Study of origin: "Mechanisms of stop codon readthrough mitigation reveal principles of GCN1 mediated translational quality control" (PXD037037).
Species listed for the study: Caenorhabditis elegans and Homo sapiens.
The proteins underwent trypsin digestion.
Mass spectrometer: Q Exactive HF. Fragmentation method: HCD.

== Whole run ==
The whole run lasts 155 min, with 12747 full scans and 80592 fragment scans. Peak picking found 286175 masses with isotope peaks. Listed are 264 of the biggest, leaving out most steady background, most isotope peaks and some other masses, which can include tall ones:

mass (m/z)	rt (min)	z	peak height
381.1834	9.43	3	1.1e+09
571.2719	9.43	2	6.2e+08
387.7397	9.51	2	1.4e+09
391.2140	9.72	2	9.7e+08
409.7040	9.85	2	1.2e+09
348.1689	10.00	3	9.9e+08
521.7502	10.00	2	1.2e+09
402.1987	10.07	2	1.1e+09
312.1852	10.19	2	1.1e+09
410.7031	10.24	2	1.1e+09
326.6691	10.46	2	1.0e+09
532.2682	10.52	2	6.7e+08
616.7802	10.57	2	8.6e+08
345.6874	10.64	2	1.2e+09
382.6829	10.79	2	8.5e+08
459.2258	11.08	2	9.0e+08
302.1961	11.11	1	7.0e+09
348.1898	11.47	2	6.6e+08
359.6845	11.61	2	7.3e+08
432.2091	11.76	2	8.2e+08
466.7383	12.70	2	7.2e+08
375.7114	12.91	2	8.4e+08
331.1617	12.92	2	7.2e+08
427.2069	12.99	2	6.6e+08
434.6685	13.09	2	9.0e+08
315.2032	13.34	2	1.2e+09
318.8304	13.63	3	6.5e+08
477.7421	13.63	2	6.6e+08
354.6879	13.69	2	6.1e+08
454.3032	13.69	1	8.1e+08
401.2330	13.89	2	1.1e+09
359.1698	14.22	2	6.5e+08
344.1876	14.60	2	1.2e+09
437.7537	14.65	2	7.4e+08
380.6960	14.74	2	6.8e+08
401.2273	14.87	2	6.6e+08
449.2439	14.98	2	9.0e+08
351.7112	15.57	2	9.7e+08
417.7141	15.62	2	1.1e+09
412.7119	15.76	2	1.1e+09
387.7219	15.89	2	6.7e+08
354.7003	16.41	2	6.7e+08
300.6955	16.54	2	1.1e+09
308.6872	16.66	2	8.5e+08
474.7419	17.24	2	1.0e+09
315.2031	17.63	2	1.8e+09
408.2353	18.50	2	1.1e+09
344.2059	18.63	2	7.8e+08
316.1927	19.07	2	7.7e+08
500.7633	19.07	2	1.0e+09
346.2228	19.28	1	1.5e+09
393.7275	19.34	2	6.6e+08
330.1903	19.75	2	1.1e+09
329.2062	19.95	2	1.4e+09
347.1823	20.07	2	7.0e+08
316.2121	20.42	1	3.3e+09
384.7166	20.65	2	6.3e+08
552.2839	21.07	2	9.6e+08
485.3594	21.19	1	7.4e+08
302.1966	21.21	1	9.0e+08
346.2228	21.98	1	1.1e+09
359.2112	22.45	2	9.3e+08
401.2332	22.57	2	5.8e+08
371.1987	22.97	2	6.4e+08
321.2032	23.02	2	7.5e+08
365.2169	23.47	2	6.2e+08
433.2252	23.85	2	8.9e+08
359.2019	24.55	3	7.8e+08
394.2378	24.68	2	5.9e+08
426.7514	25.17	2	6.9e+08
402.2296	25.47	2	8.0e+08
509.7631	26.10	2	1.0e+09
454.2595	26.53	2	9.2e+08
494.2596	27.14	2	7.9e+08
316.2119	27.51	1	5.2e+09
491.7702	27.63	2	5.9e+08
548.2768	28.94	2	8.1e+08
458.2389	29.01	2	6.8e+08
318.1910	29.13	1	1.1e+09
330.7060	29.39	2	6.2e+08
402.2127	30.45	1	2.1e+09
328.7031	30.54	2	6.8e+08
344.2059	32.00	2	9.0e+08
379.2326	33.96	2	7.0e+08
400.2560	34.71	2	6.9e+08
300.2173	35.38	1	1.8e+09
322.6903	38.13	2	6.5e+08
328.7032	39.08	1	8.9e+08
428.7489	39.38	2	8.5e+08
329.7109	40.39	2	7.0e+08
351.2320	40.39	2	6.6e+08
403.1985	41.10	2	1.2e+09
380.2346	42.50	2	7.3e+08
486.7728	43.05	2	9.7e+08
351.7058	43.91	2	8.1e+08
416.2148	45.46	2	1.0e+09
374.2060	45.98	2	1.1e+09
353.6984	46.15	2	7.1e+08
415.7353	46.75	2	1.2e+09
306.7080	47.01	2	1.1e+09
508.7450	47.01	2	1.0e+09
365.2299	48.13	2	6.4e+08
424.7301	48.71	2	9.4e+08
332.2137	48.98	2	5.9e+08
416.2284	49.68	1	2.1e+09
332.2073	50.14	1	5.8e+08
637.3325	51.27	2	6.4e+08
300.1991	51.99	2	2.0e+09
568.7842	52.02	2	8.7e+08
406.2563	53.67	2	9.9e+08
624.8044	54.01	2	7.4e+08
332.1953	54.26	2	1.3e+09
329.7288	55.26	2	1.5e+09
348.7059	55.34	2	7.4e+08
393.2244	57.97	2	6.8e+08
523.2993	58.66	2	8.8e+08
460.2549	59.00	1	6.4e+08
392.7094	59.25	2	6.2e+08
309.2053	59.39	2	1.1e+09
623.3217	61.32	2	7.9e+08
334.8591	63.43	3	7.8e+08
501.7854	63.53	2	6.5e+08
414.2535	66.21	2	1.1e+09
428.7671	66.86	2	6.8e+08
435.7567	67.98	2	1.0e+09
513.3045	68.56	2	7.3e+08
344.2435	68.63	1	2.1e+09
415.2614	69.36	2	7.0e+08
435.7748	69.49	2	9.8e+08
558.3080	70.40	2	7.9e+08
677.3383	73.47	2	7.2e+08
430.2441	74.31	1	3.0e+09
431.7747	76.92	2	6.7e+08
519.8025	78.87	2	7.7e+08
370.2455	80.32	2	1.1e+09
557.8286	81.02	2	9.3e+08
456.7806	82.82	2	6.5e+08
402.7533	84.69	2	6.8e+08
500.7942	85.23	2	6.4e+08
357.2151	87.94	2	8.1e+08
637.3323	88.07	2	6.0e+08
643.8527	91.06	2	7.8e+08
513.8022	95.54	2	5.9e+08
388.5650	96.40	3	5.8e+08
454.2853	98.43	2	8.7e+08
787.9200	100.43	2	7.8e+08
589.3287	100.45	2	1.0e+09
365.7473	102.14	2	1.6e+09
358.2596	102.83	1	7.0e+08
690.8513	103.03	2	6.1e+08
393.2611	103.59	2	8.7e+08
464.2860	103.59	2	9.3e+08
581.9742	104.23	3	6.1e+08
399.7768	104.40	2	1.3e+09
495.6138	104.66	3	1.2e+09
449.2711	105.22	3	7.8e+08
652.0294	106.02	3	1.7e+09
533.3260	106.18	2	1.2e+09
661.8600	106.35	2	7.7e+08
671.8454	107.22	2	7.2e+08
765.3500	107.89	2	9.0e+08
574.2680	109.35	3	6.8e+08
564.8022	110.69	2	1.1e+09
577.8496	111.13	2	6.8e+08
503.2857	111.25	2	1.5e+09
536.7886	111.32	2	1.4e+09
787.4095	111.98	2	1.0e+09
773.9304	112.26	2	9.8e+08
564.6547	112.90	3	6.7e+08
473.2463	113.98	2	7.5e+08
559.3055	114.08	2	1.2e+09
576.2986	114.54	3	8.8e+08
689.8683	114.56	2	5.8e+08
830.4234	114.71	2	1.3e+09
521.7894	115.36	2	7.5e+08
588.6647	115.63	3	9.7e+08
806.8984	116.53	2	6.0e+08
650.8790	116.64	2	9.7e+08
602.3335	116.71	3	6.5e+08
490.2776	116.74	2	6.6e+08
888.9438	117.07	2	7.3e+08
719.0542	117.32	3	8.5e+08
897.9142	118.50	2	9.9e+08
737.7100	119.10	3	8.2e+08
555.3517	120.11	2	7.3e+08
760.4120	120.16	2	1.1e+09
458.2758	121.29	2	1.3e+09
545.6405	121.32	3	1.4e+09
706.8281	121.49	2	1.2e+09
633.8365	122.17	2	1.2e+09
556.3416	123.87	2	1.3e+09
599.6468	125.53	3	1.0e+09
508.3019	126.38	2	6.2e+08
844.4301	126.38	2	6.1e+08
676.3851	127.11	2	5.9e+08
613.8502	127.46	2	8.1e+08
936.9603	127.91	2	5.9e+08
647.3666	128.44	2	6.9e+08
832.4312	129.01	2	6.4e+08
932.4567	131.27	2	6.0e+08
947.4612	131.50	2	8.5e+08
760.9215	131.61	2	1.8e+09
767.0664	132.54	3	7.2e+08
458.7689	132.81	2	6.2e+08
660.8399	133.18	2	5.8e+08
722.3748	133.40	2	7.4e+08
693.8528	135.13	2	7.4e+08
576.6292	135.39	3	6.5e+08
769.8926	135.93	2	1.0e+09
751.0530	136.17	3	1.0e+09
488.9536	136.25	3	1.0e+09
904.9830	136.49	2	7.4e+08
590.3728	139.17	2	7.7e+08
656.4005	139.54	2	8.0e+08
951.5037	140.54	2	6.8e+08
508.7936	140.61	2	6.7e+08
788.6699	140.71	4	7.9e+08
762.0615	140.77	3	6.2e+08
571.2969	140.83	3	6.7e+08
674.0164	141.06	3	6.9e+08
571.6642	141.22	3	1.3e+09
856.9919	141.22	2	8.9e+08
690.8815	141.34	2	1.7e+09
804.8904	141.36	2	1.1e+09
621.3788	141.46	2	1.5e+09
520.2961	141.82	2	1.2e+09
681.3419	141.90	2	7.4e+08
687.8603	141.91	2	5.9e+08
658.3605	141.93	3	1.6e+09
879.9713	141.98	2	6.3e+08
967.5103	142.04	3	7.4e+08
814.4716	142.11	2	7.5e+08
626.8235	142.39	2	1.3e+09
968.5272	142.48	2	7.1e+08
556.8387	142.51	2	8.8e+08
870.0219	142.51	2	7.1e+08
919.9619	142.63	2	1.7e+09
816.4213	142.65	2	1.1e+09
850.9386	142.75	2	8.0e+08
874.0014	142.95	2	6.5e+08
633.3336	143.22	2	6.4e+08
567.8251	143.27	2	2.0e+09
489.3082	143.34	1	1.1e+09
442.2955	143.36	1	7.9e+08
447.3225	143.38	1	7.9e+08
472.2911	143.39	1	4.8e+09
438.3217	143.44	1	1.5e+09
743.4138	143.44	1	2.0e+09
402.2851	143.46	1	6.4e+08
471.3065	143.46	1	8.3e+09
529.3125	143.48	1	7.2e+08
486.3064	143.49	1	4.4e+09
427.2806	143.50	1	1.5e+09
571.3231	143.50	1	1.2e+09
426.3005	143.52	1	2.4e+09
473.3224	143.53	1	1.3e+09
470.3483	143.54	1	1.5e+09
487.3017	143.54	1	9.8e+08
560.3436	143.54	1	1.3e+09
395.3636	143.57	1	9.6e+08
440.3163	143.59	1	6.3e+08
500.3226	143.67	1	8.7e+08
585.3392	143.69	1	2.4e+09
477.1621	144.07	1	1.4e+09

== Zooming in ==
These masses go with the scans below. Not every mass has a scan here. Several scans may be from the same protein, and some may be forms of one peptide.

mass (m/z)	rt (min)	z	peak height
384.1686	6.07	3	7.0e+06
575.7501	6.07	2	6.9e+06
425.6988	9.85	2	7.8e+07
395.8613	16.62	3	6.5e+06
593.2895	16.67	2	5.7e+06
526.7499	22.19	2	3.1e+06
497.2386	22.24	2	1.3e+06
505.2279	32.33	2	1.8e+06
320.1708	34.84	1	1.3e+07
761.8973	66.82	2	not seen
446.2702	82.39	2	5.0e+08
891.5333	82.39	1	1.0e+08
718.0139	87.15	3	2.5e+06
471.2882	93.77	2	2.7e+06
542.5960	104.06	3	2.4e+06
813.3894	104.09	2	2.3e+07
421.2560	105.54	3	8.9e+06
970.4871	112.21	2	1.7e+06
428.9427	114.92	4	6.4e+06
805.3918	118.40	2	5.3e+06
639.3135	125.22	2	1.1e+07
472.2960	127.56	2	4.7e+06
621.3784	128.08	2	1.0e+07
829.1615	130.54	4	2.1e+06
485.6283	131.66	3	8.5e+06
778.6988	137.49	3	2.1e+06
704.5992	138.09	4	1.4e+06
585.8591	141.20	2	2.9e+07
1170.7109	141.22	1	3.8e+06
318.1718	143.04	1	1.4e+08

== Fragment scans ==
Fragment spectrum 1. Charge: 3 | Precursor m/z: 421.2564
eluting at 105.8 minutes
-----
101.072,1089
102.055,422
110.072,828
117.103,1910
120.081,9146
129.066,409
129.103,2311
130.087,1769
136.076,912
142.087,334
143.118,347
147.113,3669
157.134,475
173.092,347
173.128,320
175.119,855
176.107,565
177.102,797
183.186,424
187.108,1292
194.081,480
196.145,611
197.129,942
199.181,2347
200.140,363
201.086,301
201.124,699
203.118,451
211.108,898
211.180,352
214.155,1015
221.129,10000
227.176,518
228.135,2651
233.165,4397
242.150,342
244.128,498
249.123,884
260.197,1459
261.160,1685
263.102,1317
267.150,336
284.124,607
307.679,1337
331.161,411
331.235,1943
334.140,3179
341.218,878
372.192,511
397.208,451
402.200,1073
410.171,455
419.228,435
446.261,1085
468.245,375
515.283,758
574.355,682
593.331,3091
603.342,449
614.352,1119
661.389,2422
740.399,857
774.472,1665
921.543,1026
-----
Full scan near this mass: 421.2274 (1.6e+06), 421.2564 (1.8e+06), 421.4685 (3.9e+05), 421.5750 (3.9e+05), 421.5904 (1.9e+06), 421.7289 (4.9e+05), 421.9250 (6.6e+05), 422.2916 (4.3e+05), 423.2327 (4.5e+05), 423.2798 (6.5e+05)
Fragment matches: y1+ +K = 147.113; y2+ +L = 260.197; y3+ +A = 331.235; y5+ +GK[+58.0055] = 574.355; y6+ +S = 661.389; y7+ +L = 774.472; y8+ +F = 921.543; b2+ +VQ = 228.135; b3+ +I = 341.218; y1-H2O+ = 129.103; y1-NH3+ = 130.087; b2-NH3+ = 211.108; a2+ = 200.140; int SGK[+58.0055] = 331.161; int SGK[+58.0055]A = 402.200; Imm-Q = 101.072; Imm-F = 120.081
Putative IDs:
* VQIFLSGK[+58.0055]ALK (more likely than not, 75%)
* something else (less likely, 25%)

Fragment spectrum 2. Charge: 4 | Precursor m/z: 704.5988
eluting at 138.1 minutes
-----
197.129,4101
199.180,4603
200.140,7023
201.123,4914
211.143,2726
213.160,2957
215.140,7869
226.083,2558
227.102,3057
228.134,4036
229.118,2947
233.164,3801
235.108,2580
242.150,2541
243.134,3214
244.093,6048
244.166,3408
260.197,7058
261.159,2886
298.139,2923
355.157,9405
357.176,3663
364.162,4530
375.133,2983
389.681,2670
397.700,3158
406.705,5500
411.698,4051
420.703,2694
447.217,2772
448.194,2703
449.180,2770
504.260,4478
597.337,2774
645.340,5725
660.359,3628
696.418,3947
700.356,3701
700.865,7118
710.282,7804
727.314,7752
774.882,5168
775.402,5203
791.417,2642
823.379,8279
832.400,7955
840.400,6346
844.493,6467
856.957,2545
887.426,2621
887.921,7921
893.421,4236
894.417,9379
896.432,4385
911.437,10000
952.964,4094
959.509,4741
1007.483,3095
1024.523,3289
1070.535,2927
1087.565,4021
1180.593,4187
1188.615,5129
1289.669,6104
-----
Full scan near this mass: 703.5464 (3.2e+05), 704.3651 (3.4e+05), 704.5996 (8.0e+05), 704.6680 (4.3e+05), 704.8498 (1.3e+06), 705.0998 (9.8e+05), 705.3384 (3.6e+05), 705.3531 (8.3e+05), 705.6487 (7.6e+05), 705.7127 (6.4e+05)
Fragment matches: y2+ +LK = 260.197; y4+ +DE = 504.260; y5+ +R = 660.359; y7+ +AL = 844.493; y8+ +D = 959.509; y9+ +Q = 1087.565; y10+ +T = 1188.615; y11+ +T = 1289.669; y11++ = 645.340; y13++ +MQ = 774.882; y14++ +D = 832.400; y15++ +Q = 896.432; y16++ +I = 952.964; b6+ = 727.314; b6++ = 364.162; b7+ +I = 840.400; b7++ = 420.703; b8+ +A = 911.437; b9+ +I = 1024.523; y9-NH3+ = 1070.535; y12-H2O++ = 700.356; y12-NH3++ = 700.865; y15-H2O++ = 887.426; y15-NH3++ = 887.921; b4-H2O+ = 448.194; b4-NH3+ = 449.180; b5-H2O++ = 298.139; b6-NH3+ = 710.282; b6-H2O++ = 355.157; b7-NH3+ = 823.379; b7-H2O++ = 411.698; b8-H2O+ = 893.421; b8-NH3+ = 894.417; b8-H2O++ = 447.217; b9-NH3+ = 1007.483; int NI-CO = 200.140; int EL-CO = 215.140; int NI = 228.134; int IQ = 242.150; int EL = 243.134; int QD = 244.093; int IQD = 357.176; int QDM = 375.133
Putative IDs:
* QAEHFNIAIQDMQTTQDALRDELK (almost certain, 99%)

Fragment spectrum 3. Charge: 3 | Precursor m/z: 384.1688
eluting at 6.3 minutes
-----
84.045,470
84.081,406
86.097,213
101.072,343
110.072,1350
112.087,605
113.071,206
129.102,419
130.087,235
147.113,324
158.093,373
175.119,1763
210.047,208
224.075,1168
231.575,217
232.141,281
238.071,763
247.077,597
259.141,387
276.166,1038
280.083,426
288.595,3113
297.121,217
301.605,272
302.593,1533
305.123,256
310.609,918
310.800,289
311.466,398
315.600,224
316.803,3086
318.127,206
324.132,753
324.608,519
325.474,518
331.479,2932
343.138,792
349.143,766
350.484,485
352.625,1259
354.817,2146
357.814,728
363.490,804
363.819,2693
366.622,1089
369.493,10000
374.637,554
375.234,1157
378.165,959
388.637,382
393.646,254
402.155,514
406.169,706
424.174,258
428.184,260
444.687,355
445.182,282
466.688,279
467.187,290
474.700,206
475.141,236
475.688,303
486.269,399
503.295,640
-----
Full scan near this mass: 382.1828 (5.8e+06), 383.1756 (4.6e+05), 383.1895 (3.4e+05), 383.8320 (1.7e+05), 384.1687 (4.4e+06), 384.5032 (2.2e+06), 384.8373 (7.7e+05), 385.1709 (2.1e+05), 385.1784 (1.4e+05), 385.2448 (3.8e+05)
Fragment matches: y1+ +R = 175.119; y2+ +T = 276.166; y3+ +V = 375.234; y4+ +Q = 503.295; y7++ +GQE[+37.9469] = 428.184; y8+++ +H = 331.479; b6++ = 324.608; b7++ +Q = 388.637; y1-NH3+ = 158.093; y2-NH3+ = 259.141; y4-NH3+ = 486.269; b6-H2O++ = 315.600; precursor-H2O+++ = 378.165; Imm-Q-NH3 = 84.045; Imm-Q = 101.072; Imm-H = 110.072; Imm-R-NH3 = 112.087
Putative IDs:
* GTHGQEQVTR + a calcium ion in place of two protons (+37.947 Da) (site open) (highly likely, 90%)

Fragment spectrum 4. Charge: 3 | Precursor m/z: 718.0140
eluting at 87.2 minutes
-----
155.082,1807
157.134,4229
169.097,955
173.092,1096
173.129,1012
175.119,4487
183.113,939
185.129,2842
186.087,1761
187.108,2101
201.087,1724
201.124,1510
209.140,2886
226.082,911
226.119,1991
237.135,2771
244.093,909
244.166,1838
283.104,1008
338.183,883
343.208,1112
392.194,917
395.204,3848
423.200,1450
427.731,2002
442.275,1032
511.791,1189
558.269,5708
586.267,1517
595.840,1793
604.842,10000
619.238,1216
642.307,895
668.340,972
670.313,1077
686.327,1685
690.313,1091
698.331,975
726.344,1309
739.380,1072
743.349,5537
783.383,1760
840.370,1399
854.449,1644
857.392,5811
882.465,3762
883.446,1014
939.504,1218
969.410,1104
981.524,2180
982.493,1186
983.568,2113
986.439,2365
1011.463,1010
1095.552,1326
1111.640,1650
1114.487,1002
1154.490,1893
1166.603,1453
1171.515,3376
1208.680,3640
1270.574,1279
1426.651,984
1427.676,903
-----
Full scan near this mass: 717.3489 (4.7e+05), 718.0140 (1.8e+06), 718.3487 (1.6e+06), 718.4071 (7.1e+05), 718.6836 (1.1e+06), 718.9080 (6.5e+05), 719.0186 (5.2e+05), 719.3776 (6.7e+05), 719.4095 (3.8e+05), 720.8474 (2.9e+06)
Fragment matches: y1+ +R = 175.119; y2+ +Y = 338.183; y3+ +G = 395.204; y4+ +Y = 558.269; y5+ +Q = 686.327; y6+ +G = 743.349; y7+ +N = 857.392; y8+ +E = 986.439; y10+ +GA = 1114.487; y11+ +G = 1171.515; y11++ = 586.267; y12+ +V = 1270.574; b2+ +LA = 185.129; b7+ = 783.383; b7++ = 392.194; b9+ +VV = 981.524; b11+ +GG = 1095.552; b12+ +A = 1166.603; y7-NH3+ = 840.370; y8-NH3+ = 969.410; y11-NH3+ = 1154.490; y19-NH3++ = 1011.463; a2+ = 157.134; int AE-CO = 173.092; int GQ = 186.087; int AE = 201.087; int EN-H2O = 226.082; int EN = 244.093
Putative IDs:
* LAEQFHGVVGGAENGQYGYR (almost certain, 99%)

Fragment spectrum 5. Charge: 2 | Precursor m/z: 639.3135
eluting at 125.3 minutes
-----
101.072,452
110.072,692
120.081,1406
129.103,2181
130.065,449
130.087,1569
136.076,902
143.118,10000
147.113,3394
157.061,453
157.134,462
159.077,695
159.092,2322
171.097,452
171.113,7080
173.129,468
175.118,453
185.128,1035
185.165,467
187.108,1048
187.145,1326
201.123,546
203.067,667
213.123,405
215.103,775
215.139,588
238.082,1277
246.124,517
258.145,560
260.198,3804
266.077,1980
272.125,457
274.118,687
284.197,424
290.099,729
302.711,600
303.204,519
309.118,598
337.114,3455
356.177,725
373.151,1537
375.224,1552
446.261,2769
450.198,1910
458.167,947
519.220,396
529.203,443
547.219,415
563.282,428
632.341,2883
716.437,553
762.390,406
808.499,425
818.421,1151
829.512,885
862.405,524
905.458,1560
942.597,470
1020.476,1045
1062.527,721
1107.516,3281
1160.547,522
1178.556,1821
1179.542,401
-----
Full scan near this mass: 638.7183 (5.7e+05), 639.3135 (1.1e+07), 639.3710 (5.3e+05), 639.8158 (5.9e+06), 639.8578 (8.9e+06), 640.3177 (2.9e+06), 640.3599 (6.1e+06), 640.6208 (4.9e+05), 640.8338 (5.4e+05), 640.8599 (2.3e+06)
Fragment matches: y1+ +K = 147.113; y2+ +L = 260.198; y3+ +D = 375.224; y4+ +A = 446.261; y5+ +W = 632.341; y6+ +W = 818.421; y7+ +S = 905.458; y8+ +D = 1020.476; y9+ +S = 1107.516; y10+ +A = 1178.556; b2+ +VA = 171.113; b3+ +S = 258.145; y1-H2O+ = 129.103; y1-NH3+ = 130.087; y10-H2O+ = 1160.547; a2+ = 143.118; int AS = 159.077; int SD = 203.067; int SW-CO = 246.124; int SW = 274.118; int SDS = 290.099; int WAD = 373.151; Imm-W = 159.092
Putative IDs:
* VASDSWWADLK (almost certain, 99%)

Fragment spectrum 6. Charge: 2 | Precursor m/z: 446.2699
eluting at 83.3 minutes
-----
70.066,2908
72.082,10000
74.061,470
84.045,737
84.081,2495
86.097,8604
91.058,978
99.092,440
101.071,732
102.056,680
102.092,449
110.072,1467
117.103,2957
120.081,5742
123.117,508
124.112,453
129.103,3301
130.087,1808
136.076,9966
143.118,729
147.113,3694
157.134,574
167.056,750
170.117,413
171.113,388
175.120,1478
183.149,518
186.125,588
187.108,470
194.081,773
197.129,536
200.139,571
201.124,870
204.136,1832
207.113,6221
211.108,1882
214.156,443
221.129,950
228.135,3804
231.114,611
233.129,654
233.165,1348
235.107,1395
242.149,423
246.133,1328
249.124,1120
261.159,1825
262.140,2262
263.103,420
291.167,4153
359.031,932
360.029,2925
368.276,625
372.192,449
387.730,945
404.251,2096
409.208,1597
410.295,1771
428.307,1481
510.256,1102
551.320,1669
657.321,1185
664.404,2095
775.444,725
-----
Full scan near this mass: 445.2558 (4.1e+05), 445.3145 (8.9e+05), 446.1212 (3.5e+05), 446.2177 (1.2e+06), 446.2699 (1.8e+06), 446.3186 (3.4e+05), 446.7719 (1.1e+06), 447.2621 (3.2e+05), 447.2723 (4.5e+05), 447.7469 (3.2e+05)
Fragment matches: y1+ +K = 147.113; y2+ +G = 204.136; y3+ +S = 291.167; y4+ +L = 404.251; y5+ +F = 551.320; y6+ +I = 664.404; b2+ +VQ = 228.135; y1-H2O+ = 129.103; y1-NH3+ = 130.087; y2-H2O+ = 186.125; y2-NH3+ = 187.108; y7-H2O++ = 387.730; b2-NH3+ = 211.108; a2+ = 200.139; int LS = 201.124; int QI-CO = 214.156; int IF-CO = 233.165; int QI = 242.149; int IF = 261.159; Imm-V = 72.082; Imm-Q-NH3 = 84.045; Imm-K-NH3 = 84.081; Imm-L/I = 86.097; Imm-Q = 101.071; Imm-F = 120.081
Putative IDs:
* VQIFLSGK (almost certain, 99%)

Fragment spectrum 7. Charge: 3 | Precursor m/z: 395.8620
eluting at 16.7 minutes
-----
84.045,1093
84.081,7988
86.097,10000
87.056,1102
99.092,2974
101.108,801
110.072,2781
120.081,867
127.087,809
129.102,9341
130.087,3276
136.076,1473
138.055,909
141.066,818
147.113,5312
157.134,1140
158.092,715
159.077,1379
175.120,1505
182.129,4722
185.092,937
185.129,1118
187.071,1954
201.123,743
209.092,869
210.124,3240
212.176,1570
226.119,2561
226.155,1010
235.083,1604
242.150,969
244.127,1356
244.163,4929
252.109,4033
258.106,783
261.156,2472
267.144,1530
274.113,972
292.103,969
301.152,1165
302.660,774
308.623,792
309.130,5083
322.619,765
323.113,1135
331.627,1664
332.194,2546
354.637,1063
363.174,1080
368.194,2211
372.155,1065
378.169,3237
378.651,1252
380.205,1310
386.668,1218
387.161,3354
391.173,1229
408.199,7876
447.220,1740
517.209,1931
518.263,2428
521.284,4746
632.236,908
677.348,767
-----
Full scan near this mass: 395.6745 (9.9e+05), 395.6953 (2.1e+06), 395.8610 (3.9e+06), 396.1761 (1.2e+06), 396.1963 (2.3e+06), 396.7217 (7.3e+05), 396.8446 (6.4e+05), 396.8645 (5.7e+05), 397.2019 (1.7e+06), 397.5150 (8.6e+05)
Fragment matches: y1+ +K = 147.113; y2+ +N = 261.156; y3+ +A = 332.194; y4+ +D = 447.220; b2+ +NH = 252.109; b3+ +G = 309.130; b4+ +V = 408.199; b5+ +I = 521.284; y1-H2O+ = 129.102; y1-NH3+ = 130.087; y2-NH3+ = 244.127; b2-NH3+ = 235.083; b3-NH3+ = 292.103; b4-NH3+ = 391.173; a1+ = 87.056; a4+ = 380.205; int AD-CO = 159.077; int AD = 187.071; int ADA = 258.106; Imm-K-NH3 = 84.081; Imm-L/I = 86.097; Imm-K = 101.108; Imm-H = 110.072
Putative IDs:
* NHGVIM[+15.9949]ADANK (almost certain, 99%)

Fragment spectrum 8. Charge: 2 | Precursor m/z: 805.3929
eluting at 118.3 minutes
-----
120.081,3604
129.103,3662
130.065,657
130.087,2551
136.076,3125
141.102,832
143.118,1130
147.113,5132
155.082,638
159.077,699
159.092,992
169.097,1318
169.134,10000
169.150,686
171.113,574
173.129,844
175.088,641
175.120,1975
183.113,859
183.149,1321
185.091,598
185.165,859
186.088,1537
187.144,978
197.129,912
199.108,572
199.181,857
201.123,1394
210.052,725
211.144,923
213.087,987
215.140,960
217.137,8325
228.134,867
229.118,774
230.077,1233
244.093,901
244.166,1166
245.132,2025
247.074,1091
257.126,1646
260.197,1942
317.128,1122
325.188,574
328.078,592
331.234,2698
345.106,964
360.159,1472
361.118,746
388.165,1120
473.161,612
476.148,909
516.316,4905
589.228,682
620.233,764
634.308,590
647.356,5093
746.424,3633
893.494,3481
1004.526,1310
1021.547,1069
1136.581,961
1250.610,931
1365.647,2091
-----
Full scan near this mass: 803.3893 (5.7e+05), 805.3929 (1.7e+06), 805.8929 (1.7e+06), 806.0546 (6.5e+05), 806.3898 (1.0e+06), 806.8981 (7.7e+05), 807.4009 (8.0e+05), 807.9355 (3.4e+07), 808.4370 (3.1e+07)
Fragment matches: y1+ +K = 147.113; y2+ +L = 260.197; y3+ +A = 331.234; y5+ +GQ = 516.316; y6+ +M = 647.356; y7+ +V = 746.424; y8+ +F = 893.494; y9+ +Q = 1021.547; y10+ +D = 1136.581; y11+ +N = 1250.610; y12+ +D = 1365.647; b2+ +LM = 245.132; b3+ +D = 360.159; b5+ +ND = 589.228; y1-H2O+ = 129.103; y1-NH3+ = 130.087; y9-NH3+ = 1004.526; a2+ = 217.137; int GQ = 186.088; int DN = 230.077; int DQ = 244.093; int MD = 247.074; int GQA = 257.126; int MGQ = 317.128; int DND = 345.106; int MDN = 361.118; int MGQA = 388.165; int DNDQ = 473.161; int MDND = 476.148; Imm-F = 120.081
Putative IDs:
* LMDNDQFVMGQALK (almost certain, 99%)

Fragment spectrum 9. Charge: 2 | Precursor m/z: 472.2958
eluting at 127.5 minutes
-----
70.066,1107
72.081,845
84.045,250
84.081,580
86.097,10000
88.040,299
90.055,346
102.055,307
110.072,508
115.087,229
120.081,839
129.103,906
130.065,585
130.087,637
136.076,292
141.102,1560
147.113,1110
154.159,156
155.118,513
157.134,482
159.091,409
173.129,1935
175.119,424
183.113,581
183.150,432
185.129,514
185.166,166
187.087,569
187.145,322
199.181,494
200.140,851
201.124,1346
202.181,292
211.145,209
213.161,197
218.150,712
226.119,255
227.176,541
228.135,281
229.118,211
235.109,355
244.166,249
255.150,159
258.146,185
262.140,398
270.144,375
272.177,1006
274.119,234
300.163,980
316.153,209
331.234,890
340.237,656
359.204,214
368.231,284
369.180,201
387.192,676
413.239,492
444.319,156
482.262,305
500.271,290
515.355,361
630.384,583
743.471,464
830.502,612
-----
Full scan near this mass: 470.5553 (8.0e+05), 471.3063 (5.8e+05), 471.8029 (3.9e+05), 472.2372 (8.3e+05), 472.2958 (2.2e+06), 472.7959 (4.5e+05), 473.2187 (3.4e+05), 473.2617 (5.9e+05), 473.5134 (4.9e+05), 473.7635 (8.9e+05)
Fragment matches: y1+ +K = 147.113; y2+ +A = 218.150; y3+ +L = 331.234; y4+ +I = 444.319; y5+ +A = 515.355; y6+ +D = 630.384; y7+ +L = 743.471; y8+ +S = 830.502; b2+ +LS = 201.124; b5+ +LDA = 500.271; y1-H2O+ = 129.103; y1-NH3+ = 130.087; y2-H2O+ = 200.140; b2-H2O+ = 183.113; b5-H2O+ = 482.262; a2+ = 173.129; int AI-CO = 157.134; int AI = 185.129; int IL-CO = 199.181; int IL = 227.176; int LD = 229.118; int SLD = 316.153; int LDAI = 413.239; Imm-K-NH3 = 84.081; Imm-L/I = 86.097; Imm-D = 88.040
Putative IDs:
* LSLDAILAK (almost certain, 99%)

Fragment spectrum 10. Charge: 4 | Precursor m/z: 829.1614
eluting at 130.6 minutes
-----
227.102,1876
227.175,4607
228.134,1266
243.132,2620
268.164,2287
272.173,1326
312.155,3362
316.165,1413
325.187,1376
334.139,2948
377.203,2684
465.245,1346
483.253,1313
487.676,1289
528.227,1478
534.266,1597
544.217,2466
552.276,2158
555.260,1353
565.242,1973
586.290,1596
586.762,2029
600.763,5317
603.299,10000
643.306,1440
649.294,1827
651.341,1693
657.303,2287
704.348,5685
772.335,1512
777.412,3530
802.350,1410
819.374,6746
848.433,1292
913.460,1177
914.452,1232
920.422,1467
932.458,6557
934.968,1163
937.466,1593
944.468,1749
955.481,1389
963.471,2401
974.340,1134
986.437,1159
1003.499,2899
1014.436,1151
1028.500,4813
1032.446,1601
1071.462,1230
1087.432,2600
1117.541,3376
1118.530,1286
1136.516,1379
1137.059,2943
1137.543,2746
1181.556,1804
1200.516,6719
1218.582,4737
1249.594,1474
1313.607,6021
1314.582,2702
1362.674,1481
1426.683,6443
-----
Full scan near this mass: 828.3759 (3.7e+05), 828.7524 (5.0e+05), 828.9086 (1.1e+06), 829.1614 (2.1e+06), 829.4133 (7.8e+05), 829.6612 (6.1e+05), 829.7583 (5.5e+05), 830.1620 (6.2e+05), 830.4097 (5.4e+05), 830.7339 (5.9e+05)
Fragment matches: y3+ +TEK = 377.203; y5+ +PE = 603.299; y6+ +T = 704.348; y7+ +D = 819.374; y8+ +L = 932.458; y9+ +A = 1003.499; y10+ +N = 1117.541; y11+ +T = 1218.582; b2+ +II = 227.175; b10++ = 565.242; b11+ +A = 1200.516; b11++ = 600.763; b12+ +I = 1313.607; b12++ = 657.303; b13+ +I = 1426.683; y7-NH3+ = 802.350; y8-H2O+ = 914.452; y19-H2O++ = 934.968; b11-CH4SO+ = 1136.516; b12-CH4SO+ = 1249.594; int PE = 227.102; int IGG = 228.134; int IE = 243.132; int PIG = 268.164; int PIGG = 325.187; int PIGGGT = 483.253
Putative IDs:
* IIEGAM[+15.9949]SHNC[+57.0215]AIIPIGGGTSVTNALDTPETEK at M+1 (highly likely, 85%)
* IIEGAMSH[+15.9949]NC[+57.0215]AIIPIGGGTSVTNALDTPETEK at M+1 (less likely, 5%)

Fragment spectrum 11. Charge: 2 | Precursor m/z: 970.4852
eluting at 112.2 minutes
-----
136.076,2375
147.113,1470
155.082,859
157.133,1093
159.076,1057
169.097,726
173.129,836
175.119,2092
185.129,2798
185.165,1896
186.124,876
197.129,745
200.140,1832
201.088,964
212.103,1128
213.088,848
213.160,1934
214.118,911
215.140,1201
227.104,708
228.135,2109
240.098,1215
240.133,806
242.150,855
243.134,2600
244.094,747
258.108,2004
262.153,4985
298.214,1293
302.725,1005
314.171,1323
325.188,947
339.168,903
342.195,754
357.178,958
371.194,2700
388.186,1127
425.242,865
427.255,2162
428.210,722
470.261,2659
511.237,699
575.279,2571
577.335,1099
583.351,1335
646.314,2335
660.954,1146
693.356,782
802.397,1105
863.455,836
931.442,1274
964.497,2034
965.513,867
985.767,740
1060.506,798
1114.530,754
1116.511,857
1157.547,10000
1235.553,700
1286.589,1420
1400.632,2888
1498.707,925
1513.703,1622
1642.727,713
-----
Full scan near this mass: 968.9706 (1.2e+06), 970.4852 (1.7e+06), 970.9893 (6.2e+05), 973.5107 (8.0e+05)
Fragment matches: y1+ +R = 175.119; y2+ +S = 262.153; y5+ +PTD = 575.279; y6+ +A = 646.314; y8+ +GV = 802.397; y9+ +E = 931.442; y10+ +E = 1060.506; y11+ +P = 1157.547; y12+ +E = 1286.589; y13+ +N = 1400.632; y14+ +L = 1513.703; y15+ +E = 1642.727; b2+ +LA = 185.129; b3+ +I = 298.214; b4+ +E = 427.255; b8-NH3+ = 863.455; a2+ = 157.133; int AP = 169.097; int LN-CO = 200.140; int IE-CO = 215.140; int EP = 227.104; int LN = 228.135; int IE = 243.134; int NE = 244.094; int AIE = 314.171; int GVAP = 325.188; int ELN-H2O = 339.168; int ELN = 357.178; int IELN = 470.261
Putative IDs:
* LAIELNEPEEGVAPTDSR (almost certain, 99%)

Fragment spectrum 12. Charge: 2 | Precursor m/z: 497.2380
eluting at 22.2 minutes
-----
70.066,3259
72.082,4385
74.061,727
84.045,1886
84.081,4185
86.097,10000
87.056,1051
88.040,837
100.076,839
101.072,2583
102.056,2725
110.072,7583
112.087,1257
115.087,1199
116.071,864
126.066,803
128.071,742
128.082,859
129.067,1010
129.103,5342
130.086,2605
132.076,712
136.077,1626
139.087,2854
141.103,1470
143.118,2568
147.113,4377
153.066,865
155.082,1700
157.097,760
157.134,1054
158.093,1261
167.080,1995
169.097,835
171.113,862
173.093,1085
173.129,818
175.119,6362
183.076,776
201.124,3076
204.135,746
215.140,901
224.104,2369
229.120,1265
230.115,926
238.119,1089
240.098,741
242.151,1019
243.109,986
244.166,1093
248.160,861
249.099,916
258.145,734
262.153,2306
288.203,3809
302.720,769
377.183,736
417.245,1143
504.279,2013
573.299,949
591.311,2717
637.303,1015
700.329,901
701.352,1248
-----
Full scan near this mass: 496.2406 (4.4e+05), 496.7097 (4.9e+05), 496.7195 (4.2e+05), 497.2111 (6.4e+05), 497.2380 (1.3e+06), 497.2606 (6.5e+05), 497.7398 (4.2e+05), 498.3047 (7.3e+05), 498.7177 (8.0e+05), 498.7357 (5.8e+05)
Fragment matches: y1+ +R = 175.119; y2+ +S = 262.153; y3+ +D = 377.183; y5+ +LM[+15.9949] = 637.303; b2+ +VE = 229.120; y1-NH3+ = 158.093; a2+ = 201.124; Imm-V = 72.082; Imm-E-H2O = 84.045; Imm-L/I = 86.097; Imm-D = 88.040; Imm-Q = 101.072; Imm-E = 102.056; Imm-R-NH3 = 112.087
Putative IDs:
* VEQLM[+15.9949]DSR (almost certain, 99%)

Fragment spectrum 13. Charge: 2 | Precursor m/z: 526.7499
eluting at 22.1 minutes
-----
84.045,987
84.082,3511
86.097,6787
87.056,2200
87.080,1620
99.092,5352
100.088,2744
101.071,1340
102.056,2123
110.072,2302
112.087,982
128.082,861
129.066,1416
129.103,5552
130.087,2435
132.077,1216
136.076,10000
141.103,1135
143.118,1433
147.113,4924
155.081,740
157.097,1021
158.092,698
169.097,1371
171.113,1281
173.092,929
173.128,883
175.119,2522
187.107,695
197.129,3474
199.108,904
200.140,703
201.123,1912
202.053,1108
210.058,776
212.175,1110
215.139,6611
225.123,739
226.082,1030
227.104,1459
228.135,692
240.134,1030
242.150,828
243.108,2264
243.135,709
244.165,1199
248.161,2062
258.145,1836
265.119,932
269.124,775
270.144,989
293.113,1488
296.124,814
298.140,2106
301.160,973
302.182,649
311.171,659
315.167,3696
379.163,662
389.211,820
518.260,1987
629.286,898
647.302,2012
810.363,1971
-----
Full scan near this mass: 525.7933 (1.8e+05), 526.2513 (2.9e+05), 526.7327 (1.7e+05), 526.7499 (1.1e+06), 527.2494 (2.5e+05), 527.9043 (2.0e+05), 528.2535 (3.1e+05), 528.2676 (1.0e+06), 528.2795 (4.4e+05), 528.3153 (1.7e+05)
Fragment matches: y1+ +K = 147.113; y3+ +NQ = 389.211; y4+ +E = 518.260; y5+ +E = 647.302; y6+ +Y = 810.363; b2+ +EI = 243.135; y1-H2O+ = 129.103; y1-NH3+ = 130.087; y2-NH3+ = 258.145; y5-H2O+ = 629.286; b2-H2O+ = 225.123; a1+ = 102.056; a2+ = 215.139; Imm-E-H2O = 84.045; Imm-K-NH3 = 84.082; Imm-L/I = 86.097; Imm-N = 87.056; Imm-Q = 101.071; Imm-Y = 136.076
Putative IDs:
* EIYEENQK (almost certain, 98%)

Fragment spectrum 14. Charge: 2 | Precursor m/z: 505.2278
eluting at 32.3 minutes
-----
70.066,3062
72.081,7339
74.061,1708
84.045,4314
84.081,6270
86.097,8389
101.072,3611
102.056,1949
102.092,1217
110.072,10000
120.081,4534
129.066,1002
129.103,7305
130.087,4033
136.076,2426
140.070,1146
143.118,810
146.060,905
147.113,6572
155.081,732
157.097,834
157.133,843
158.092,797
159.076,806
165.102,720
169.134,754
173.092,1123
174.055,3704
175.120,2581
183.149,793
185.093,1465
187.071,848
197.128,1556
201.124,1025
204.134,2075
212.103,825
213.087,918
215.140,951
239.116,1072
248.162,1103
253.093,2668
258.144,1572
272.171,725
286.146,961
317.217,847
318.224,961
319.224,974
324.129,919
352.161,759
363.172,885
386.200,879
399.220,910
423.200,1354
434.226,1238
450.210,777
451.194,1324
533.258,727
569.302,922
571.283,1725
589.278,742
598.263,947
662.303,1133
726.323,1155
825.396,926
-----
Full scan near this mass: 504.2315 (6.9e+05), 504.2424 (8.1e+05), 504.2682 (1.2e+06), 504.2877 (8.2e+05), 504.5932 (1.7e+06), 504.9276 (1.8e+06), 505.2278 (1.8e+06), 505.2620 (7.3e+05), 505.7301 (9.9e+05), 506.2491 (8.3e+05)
Fragment matches: -
Putative IDs: unassigned

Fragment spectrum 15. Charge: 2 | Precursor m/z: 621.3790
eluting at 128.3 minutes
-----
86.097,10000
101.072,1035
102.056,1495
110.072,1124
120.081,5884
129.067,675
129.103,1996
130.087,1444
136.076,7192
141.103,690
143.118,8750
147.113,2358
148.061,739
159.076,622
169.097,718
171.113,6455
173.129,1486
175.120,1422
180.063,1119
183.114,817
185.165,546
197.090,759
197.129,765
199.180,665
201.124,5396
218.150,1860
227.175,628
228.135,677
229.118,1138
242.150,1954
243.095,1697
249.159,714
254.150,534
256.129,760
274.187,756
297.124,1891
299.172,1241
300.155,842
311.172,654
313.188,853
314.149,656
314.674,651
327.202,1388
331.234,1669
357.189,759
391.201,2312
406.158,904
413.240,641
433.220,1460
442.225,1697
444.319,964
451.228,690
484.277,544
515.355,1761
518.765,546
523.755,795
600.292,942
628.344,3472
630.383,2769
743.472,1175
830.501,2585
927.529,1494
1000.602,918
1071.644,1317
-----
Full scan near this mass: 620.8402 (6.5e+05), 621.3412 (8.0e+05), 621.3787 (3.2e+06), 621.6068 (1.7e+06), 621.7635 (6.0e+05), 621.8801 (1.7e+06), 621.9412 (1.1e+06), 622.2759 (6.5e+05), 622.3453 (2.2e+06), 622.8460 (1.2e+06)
Compared with scan 9, this peptide measures about 298.17 Da heavier. Recurring here: scan 9's y1+, y2+, y3+, y4+, y5+, y6+, y7+ and y8+.
Fragment matches: y1+ +K = 147.113; y2+ +A = 218.150; y3+ +L = 331.234; y4+ +I = 444.319; y5+ +A = 515.355; y6+ +D = 630.383; y7+ +L = 743.472; y8+ +S = 830.501; y10+ +GL = 1000.602; y11+ +A = 1071.644; b2+ +AV = 171.113; b3+ +A = 242.150; b4+ +G = 299.172; y1-H2O+ = 129.103; y1-NH3+ = 130.087; y2-NH3+ = 201.124; a2+ = 143.118; int AG-CO = 101.072; int AG = 129.067; int IL-CO = 199.180; int IL = 227.175; int VAG = 228.135; int LD = 229.118; int LDA = 300.155; int LDAI = 413.240; Imm-L/I = 86.097
Putative IDs:
* AVAGLSLDAILAK (almost certain, 99%)

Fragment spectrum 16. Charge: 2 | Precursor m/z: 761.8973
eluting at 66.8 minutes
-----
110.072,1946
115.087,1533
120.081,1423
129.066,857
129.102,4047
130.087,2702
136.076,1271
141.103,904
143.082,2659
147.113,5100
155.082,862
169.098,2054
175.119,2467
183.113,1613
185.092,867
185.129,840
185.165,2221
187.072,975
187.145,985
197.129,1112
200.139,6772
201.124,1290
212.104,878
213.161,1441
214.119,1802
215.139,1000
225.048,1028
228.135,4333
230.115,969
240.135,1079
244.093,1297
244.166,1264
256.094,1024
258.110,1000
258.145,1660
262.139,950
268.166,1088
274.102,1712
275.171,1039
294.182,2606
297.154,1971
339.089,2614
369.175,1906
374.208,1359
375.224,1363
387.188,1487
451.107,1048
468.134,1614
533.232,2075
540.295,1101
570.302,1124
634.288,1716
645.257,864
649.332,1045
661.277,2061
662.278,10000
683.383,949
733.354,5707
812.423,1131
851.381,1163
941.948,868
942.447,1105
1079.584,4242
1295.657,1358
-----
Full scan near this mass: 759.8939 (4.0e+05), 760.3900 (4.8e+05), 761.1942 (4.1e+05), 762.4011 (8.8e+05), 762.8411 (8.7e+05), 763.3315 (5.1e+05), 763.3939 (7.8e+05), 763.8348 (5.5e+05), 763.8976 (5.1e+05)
Fragment matches: y1+ +K = 147.113; y2+ +Q = 275.171; y5+ +TGH = 570.302; y6+ +L = 683.383; y7+ +E = 812.423; y10+ +PAV = 1079.584; y10++ = 540.295; y12+ +SE = 1295.657; b2+ +NL = 228.135; y1-H2O+ = 129.102; y1-NH3+ = 130.087; y2-NH3+ = 258.145; b3-H2O+ = 297.154; a2+ = 200.139; int PAV = 268.166; Imm-H = 110.072
Putative IDs:
* NLSEPAVELTGHQK (almost certain, 99%)

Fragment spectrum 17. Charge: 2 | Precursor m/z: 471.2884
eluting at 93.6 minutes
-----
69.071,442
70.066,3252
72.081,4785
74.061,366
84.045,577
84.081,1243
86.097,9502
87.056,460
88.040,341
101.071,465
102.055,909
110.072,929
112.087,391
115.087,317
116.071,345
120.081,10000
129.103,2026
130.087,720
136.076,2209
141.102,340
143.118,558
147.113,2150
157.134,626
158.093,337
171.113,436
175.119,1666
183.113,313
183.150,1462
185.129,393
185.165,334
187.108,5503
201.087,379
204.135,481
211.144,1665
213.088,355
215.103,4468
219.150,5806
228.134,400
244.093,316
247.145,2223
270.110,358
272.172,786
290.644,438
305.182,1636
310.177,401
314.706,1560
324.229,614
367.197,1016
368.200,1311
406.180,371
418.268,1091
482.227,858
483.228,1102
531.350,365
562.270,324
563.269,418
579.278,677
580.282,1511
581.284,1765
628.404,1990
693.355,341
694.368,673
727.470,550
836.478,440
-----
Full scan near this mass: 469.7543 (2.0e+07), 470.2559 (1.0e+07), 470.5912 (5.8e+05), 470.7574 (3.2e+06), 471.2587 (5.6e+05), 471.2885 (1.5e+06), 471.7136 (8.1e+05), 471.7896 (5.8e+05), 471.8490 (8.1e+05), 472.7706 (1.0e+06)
Fragment matches: y1+ +K = 147.113; y2+ +G = 204.135; y3+ +T = 305.182; y4+ +I = 418.268; y5+ +I = 531.350; y6+ +P = 628.404; y6++ = 314.706; y7+ +V = 727.470; b2+ +DV = 215.103; y1-H2O+ = 129.103; y1-NH3+ = 130.087; a1+ = 88.040; a2+ = 187.108; int PI-CO = 183.150; int PI = 211.144; int PII = 324.229; Imm-P = 70.066; Imm-V = 72.081; Imm-T = 74.061; Imm-K-NH3 = 84.081; Imm-L/I = 86.097
Putative IDs:
* DVVPIITGK (almost certain, 99%)

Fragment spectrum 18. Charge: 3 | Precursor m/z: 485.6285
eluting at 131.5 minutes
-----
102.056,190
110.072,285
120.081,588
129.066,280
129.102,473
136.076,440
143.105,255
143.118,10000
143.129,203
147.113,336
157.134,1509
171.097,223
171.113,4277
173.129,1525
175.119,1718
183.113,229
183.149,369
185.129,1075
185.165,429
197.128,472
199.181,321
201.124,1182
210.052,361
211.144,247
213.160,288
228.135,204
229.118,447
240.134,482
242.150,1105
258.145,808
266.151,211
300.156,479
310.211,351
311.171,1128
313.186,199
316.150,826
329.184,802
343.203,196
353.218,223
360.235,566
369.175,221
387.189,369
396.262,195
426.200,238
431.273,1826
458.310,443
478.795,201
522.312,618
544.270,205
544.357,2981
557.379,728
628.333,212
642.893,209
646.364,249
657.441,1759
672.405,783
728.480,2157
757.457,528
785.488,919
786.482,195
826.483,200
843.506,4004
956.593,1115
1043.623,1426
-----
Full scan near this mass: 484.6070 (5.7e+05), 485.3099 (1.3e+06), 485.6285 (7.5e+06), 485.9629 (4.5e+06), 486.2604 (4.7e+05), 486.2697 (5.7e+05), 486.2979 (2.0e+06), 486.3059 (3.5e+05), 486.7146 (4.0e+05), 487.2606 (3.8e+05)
Relative to scan 15, the neutral mass is about 213.12 Da heavier. The peaks in common include scan 15's b2+ and b3+. Shifted by that mass: scan 15's y1+ to 360.235 (y2+ here), y2+ to 431.273 (y3+ here), y3+ to 544.357 (y4+ here), y4+ to 657.441 (y5+ here), y5+ to 728.480 (y6+ here).
Fragment matches: y1+ +R = 175.119; y2+ +K[+57.0215] = 360.235; y3+ +A = 431.273; y4+ +L = 544.357; y5+ +I = 657.441; y6+ +A = 728.480; y7+ +D = 843.506; y8+ +L = 956.593; y8++ = 478.795; y9+ +S = 1043.623; y9++ = 522.312; y12++ +AGL = 642.893; b2+ +AV = 171.113; b3+ +A = 242.150; y7-NH3+ = 826.483; a2+ = 143.118; int AG = 129.066; int AI-CO = 157.134; int LS-CO = 173.129; int LS-H2O = 183.113; int AI = 185.129; int LS = 201.124; int VAG = 228.135; int LD = 229.118; int GLS-H2O = 240.134; int GLS = 258.145; int LDA = 300.156; int SLD = 316.150; int AGLS = 329.184; int SLDA = 387.189
Putative IDs:
* AVAGLSLDAILAK[+57.0215]R (highly likely, 90%)

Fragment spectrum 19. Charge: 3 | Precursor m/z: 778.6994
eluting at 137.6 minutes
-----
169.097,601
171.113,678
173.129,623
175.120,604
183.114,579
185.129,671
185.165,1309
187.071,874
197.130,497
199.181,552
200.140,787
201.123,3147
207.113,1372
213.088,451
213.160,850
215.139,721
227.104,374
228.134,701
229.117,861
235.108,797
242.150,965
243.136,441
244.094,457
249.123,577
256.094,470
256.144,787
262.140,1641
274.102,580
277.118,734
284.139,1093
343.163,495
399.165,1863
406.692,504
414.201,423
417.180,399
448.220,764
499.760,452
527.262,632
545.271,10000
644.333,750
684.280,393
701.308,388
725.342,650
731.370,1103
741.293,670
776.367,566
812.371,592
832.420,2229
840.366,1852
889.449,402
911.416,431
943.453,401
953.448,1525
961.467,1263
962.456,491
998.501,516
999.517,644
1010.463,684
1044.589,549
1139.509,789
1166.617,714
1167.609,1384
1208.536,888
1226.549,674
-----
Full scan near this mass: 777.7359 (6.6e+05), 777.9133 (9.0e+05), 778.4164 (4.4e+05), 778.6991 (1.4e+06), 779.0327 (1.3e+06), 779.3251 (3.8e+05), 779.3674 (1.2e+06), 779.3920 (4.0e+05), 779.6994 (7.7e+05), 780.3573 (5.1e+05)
Fragment matches: y2+ +DK = 262.140; y3+ +W = 448.220; y4+ +P = 545.271; y5+ +V = 644.333; y6+ +S = 731.370; y7+ +T = 832.420; y8+ +E = 961.467; b2+ +DL = 229.117; b6+ = 684.280; b7+ +G = 741.293; b8+ +V = 840.366; b9+ +L = 953.448; b10+ +G = 1010.463; b11+ +E = 1139.509; b12+ +S = 1226.549; y4-H2O+ = 527.262; y8-H2O+ = 943.453; b8-CH4SO+ = 776.367; b9-CH4SO+ = 889.449; b12-H2O+ = 1208.536; a2+ = 201.123; a8+ = 812.371; int LG = 171.113; int VL-CO = 185.165; int GE = 187.071; int VP = 197.130; int SF-CO = 207.113; int VL = 213.160; int SF = 235.108; int FE-CO = 249.123; int GES-H2O = 256.094; int PW-CO = 256.144; int GES = 274.102; int FE = 277.118; int PW = 284.139; int PWD = 399.165
Putative IDs:
* DLGM[+15.9949]NHGVLGESFETSVPWDK (almost certain, 99%)

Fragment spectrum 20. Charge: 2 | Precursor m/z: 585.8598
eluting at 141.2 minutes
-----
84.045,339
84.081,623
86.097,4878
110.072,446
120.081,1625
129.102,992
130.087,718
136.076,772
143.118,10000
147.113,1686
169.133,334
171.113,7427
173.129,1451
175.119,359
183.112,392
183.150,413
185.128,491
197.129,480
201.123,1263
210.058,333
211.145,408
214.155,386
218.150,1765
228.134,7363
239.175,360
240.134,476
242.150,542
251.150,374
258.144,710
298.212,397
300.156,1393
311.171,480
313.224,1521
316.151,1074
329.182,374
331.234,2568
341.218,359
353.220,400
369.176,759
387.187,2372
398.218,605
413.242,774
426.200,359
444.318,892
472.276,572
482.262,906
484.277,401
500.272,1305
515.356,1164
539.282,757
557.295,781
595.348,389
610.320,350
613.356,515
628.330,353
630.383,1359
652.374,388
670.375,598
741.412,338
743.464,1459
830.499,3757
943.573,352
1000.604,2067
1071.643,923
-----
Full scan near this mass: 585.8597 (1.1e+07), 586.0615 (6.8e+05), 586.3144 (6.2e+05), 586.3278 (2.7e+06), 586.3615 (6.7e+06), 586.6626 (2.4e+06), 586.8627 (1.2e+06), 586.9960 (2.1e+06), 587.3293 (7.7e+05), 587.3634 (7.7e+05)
Against scan 15, the neutral mass is about 71.04 Da lighter. Recurring here: scan 15's y3+, y4+, y5+, y6+, y7+, y8+, y10+ and y11+. Shifted by that mass: scan 15's b3+ to 171.113 (b2+ here), b4+ to 228.134 (b3+ here).
Fragment matches: y1+ +K = 147.113; y2+ +A = 218.150; y3+ +L = 331.234; y4+ +I = 444.318; y5+ +A = 515.356; y6+ +D = 630.383; y7+ +L = 743.464; y8+ +S = 830.499; y10+ +GL = 1000.604; y11+ +A = 1071.643; b2+ +VA = 171.113; b3+ +G = 228.134; b4+ +L = 341.218; y1-H2O+ = 129.102; y1-NH3+ = 130.087; y2-NH3+ = 201.123; y3-H2O+ = 313.224; y6-NH3+ = 613.356; a2+ = 143.118; int AI = 185.128; int GLS-H2O = 240.134; int AGL = 242.150; int GLS = 258.144; int AIL = 298.212; int LDA = 300.156; int SLD = 316.151; int AGLS = 329.182; int SLDA = 387.187; int LDAI = 413.242; Imm-K-NH3 = 84.081; Imm-L/I = 86.097
Putative IDs:
* VAGLSLDAILAK (almost certain, 99%)

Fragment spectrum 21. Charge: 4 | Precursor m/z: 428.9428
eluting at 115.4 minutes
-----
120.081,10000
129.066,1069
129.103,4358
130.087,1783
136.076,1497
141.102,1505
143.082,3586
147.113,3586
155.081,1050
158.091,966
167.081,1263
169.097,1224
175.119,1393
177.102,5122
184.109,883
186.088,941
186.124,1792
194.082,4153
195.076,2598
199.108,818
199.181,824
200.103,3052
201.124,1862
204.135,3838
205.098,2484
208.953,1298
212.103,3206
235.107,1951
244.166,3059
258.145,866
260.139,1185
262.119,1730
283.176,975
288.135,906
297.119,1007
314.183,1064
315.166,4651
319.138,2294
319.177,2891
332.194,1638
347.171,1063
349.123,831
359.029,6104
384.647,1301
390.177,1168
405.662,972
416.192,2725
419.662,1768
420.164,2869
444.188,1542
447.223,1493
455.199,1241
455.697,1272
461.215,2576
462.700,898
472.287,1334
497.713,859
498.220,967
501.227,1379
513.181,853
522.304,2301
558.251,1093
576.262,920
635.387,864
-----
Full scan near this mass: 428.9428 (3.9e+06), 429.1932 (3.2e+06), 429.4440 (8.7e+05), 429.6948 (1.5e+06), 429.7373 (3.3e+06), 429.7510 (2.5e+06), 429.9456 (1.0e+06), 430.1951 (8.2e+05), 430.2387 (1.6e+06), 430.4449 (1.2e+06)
Fragment matches: -
Putative IDs: unknown

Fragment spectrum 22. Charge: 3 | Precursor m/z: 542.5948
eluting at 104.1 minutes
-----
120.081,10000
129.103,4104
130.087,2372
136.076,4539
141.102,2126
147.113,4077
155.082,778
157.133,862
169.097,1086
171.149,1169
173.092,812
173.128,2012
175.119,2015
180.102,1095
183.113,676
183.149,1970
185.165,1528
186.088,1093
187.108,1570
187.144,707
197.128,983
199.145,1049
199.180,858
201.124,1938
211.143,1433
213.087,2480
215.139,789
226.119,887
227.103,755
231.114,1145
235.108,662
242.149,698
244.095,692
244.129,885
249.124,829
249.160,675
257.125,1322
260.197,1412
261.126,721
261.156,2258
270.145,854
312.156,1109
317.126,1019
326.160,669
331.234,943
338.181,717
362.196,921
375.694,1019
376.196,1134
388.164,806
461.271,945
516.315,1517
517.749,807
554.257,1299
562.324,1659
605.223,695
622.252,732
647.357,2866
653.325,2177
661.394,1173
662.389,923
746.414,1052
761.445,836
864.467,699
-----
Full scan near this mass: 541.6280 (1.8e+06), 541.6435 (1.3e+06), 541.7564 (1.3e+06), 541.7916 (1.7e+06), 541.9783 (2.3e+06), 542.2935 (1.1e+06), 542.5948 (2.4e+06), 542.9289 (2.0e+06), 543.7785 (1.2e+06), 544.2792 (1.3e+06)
Against scan 8, the neutral mass is about 15.99 Da heavier. Shared peaks include that scan's y1+, y2+, y3+, y5+, y6+ and y7+. Moved by the same mass: scan 8's b2+ to 261.126, b5+ to 605.223.
Fragment matches: y1+ +K = 147.113; y2+ +L = 260.197; y3+ +A = 331.234; y5+ +GQ = 516.315; y6+ +M = 647.357; y7+ +V = 746.414; b2+ +LM[+15.9949] = 261.126; b5+ +DND = 605.223; y1-H2O+ = 129.103; y1-NH3+ = 130.087; b2-CH4SO+ = 197.128; b3-CH4SO+ = 312.156; int GQA = 257.125; int MGQ = 317.126; int MGQA = 388.164; Imm-F = 120.081
Putative IDs:
* LM[+15.9949]DNDQFVMGQALK (almost certain, 99%)

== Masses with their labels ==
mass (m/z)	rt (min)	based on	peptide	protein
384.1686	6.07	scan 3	GTHGQEQVTR and a calcium ion in place of two protons (+37.947 Da), position not fixed by the fragments	rpl-24
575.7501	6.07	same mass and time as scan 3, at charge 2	GTHGQEQVTR + a calcium ion in place of two protons (+37.947 Da) (site open)	rpl-24
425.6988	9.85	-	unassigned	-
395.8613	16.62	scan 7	NHGVIM[+15.9949]ADANK	alh-8
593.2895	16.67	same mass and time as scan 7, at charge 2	NHGVIM[+15.9949]ADANK	alh-8
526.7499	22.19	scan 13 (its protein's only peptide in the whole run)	EIYEENQK	tmem-208 (rests on one peptide)
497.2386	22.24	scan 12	VEQLM[+15.9949]DSR	let-502
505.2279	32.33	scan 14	unassigned	-
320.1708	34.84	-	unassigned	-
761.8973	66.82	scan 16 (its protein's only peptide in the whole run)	NLSEPAVELTGHQK	cor-1 (rests on one peptide)
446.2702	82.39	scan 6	VQIFLSGK	rpl-24
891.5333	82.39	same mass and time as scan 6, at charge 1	VQIFLSGK	rpl-24
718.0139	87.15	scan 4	LAEQFHGVVGGAENGQYGYR	ads-1
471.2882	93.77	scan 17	DVVPIITGK	Transmembrane protein (Q19393)
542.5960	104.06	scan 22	LM[+15.9949]DNDQFVMGQALK	ads-1
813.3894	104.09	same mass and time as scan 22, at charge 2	LM[+15.9949]DNDQFVMGQALK	ads-1
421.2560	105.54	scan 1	VQIFLSGK[+58.0055]ALK (uncertain)	rpl-24, if the peptide is right
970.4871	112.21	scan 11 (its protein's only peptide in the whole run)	LAIELNEPEEGVAPTDSR	obr-1 (rests on one peptide)
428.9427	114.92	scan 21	unassigned	-
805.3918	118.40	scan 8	LMDNDQFVMGQALK	ads-1
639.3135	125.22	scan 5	VASDSWWADLK	ads-1
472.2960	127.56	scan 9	LSLDAILAK	rpl-24
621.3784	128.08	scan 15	AVAGLSLDAILAK	rpl-24
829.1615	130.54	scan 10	IIEGAM[+15.9949]SHNC[+57.0215]AIIPIGGGTSVTNALDTPETEK at M+1 (site uncertain)	ads-1
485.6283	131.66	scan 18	AVAGLSLDAILAK[+57.0215]R	rpl-24
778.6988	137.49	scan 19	DLGM[+15.9949]NHGVLGESFETSVPWDK	ads-1
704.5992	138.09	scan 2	QAEHFNIAIQDMQTTQDALRDELK	let-502
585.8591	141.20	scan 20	VAGLSLDAILAK	rpl-24
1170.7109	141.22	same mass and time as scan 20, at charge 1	VAGLSLDAILAK	rpl-24
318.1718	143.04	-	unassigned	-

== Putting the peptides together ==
- Scans 2 and 12: 2 peptides of Rho-associated protein kinase let-502 (let-502, P92199). These scans cover residues 697-704 and 892-915 of its 1173 residues.
- Scans 3, 6, 9, 15, 18 and 20: 6 peptides of Large ribosomal subunit protein eL24 (rpl-24, O01868). These scans cover residues 28-35, 62-71 and 84-97 of its 159 residues. Scan 1 may belong here too.
- Scans 4, 5, 8, 10, 19 and 22: 5 peptides of Alkyldihydroxyacetonephosphate synthase (ads-1, O45218). These scans cover residues 150-181, 349-373, 416-435 and 445-465 of its 597 residues.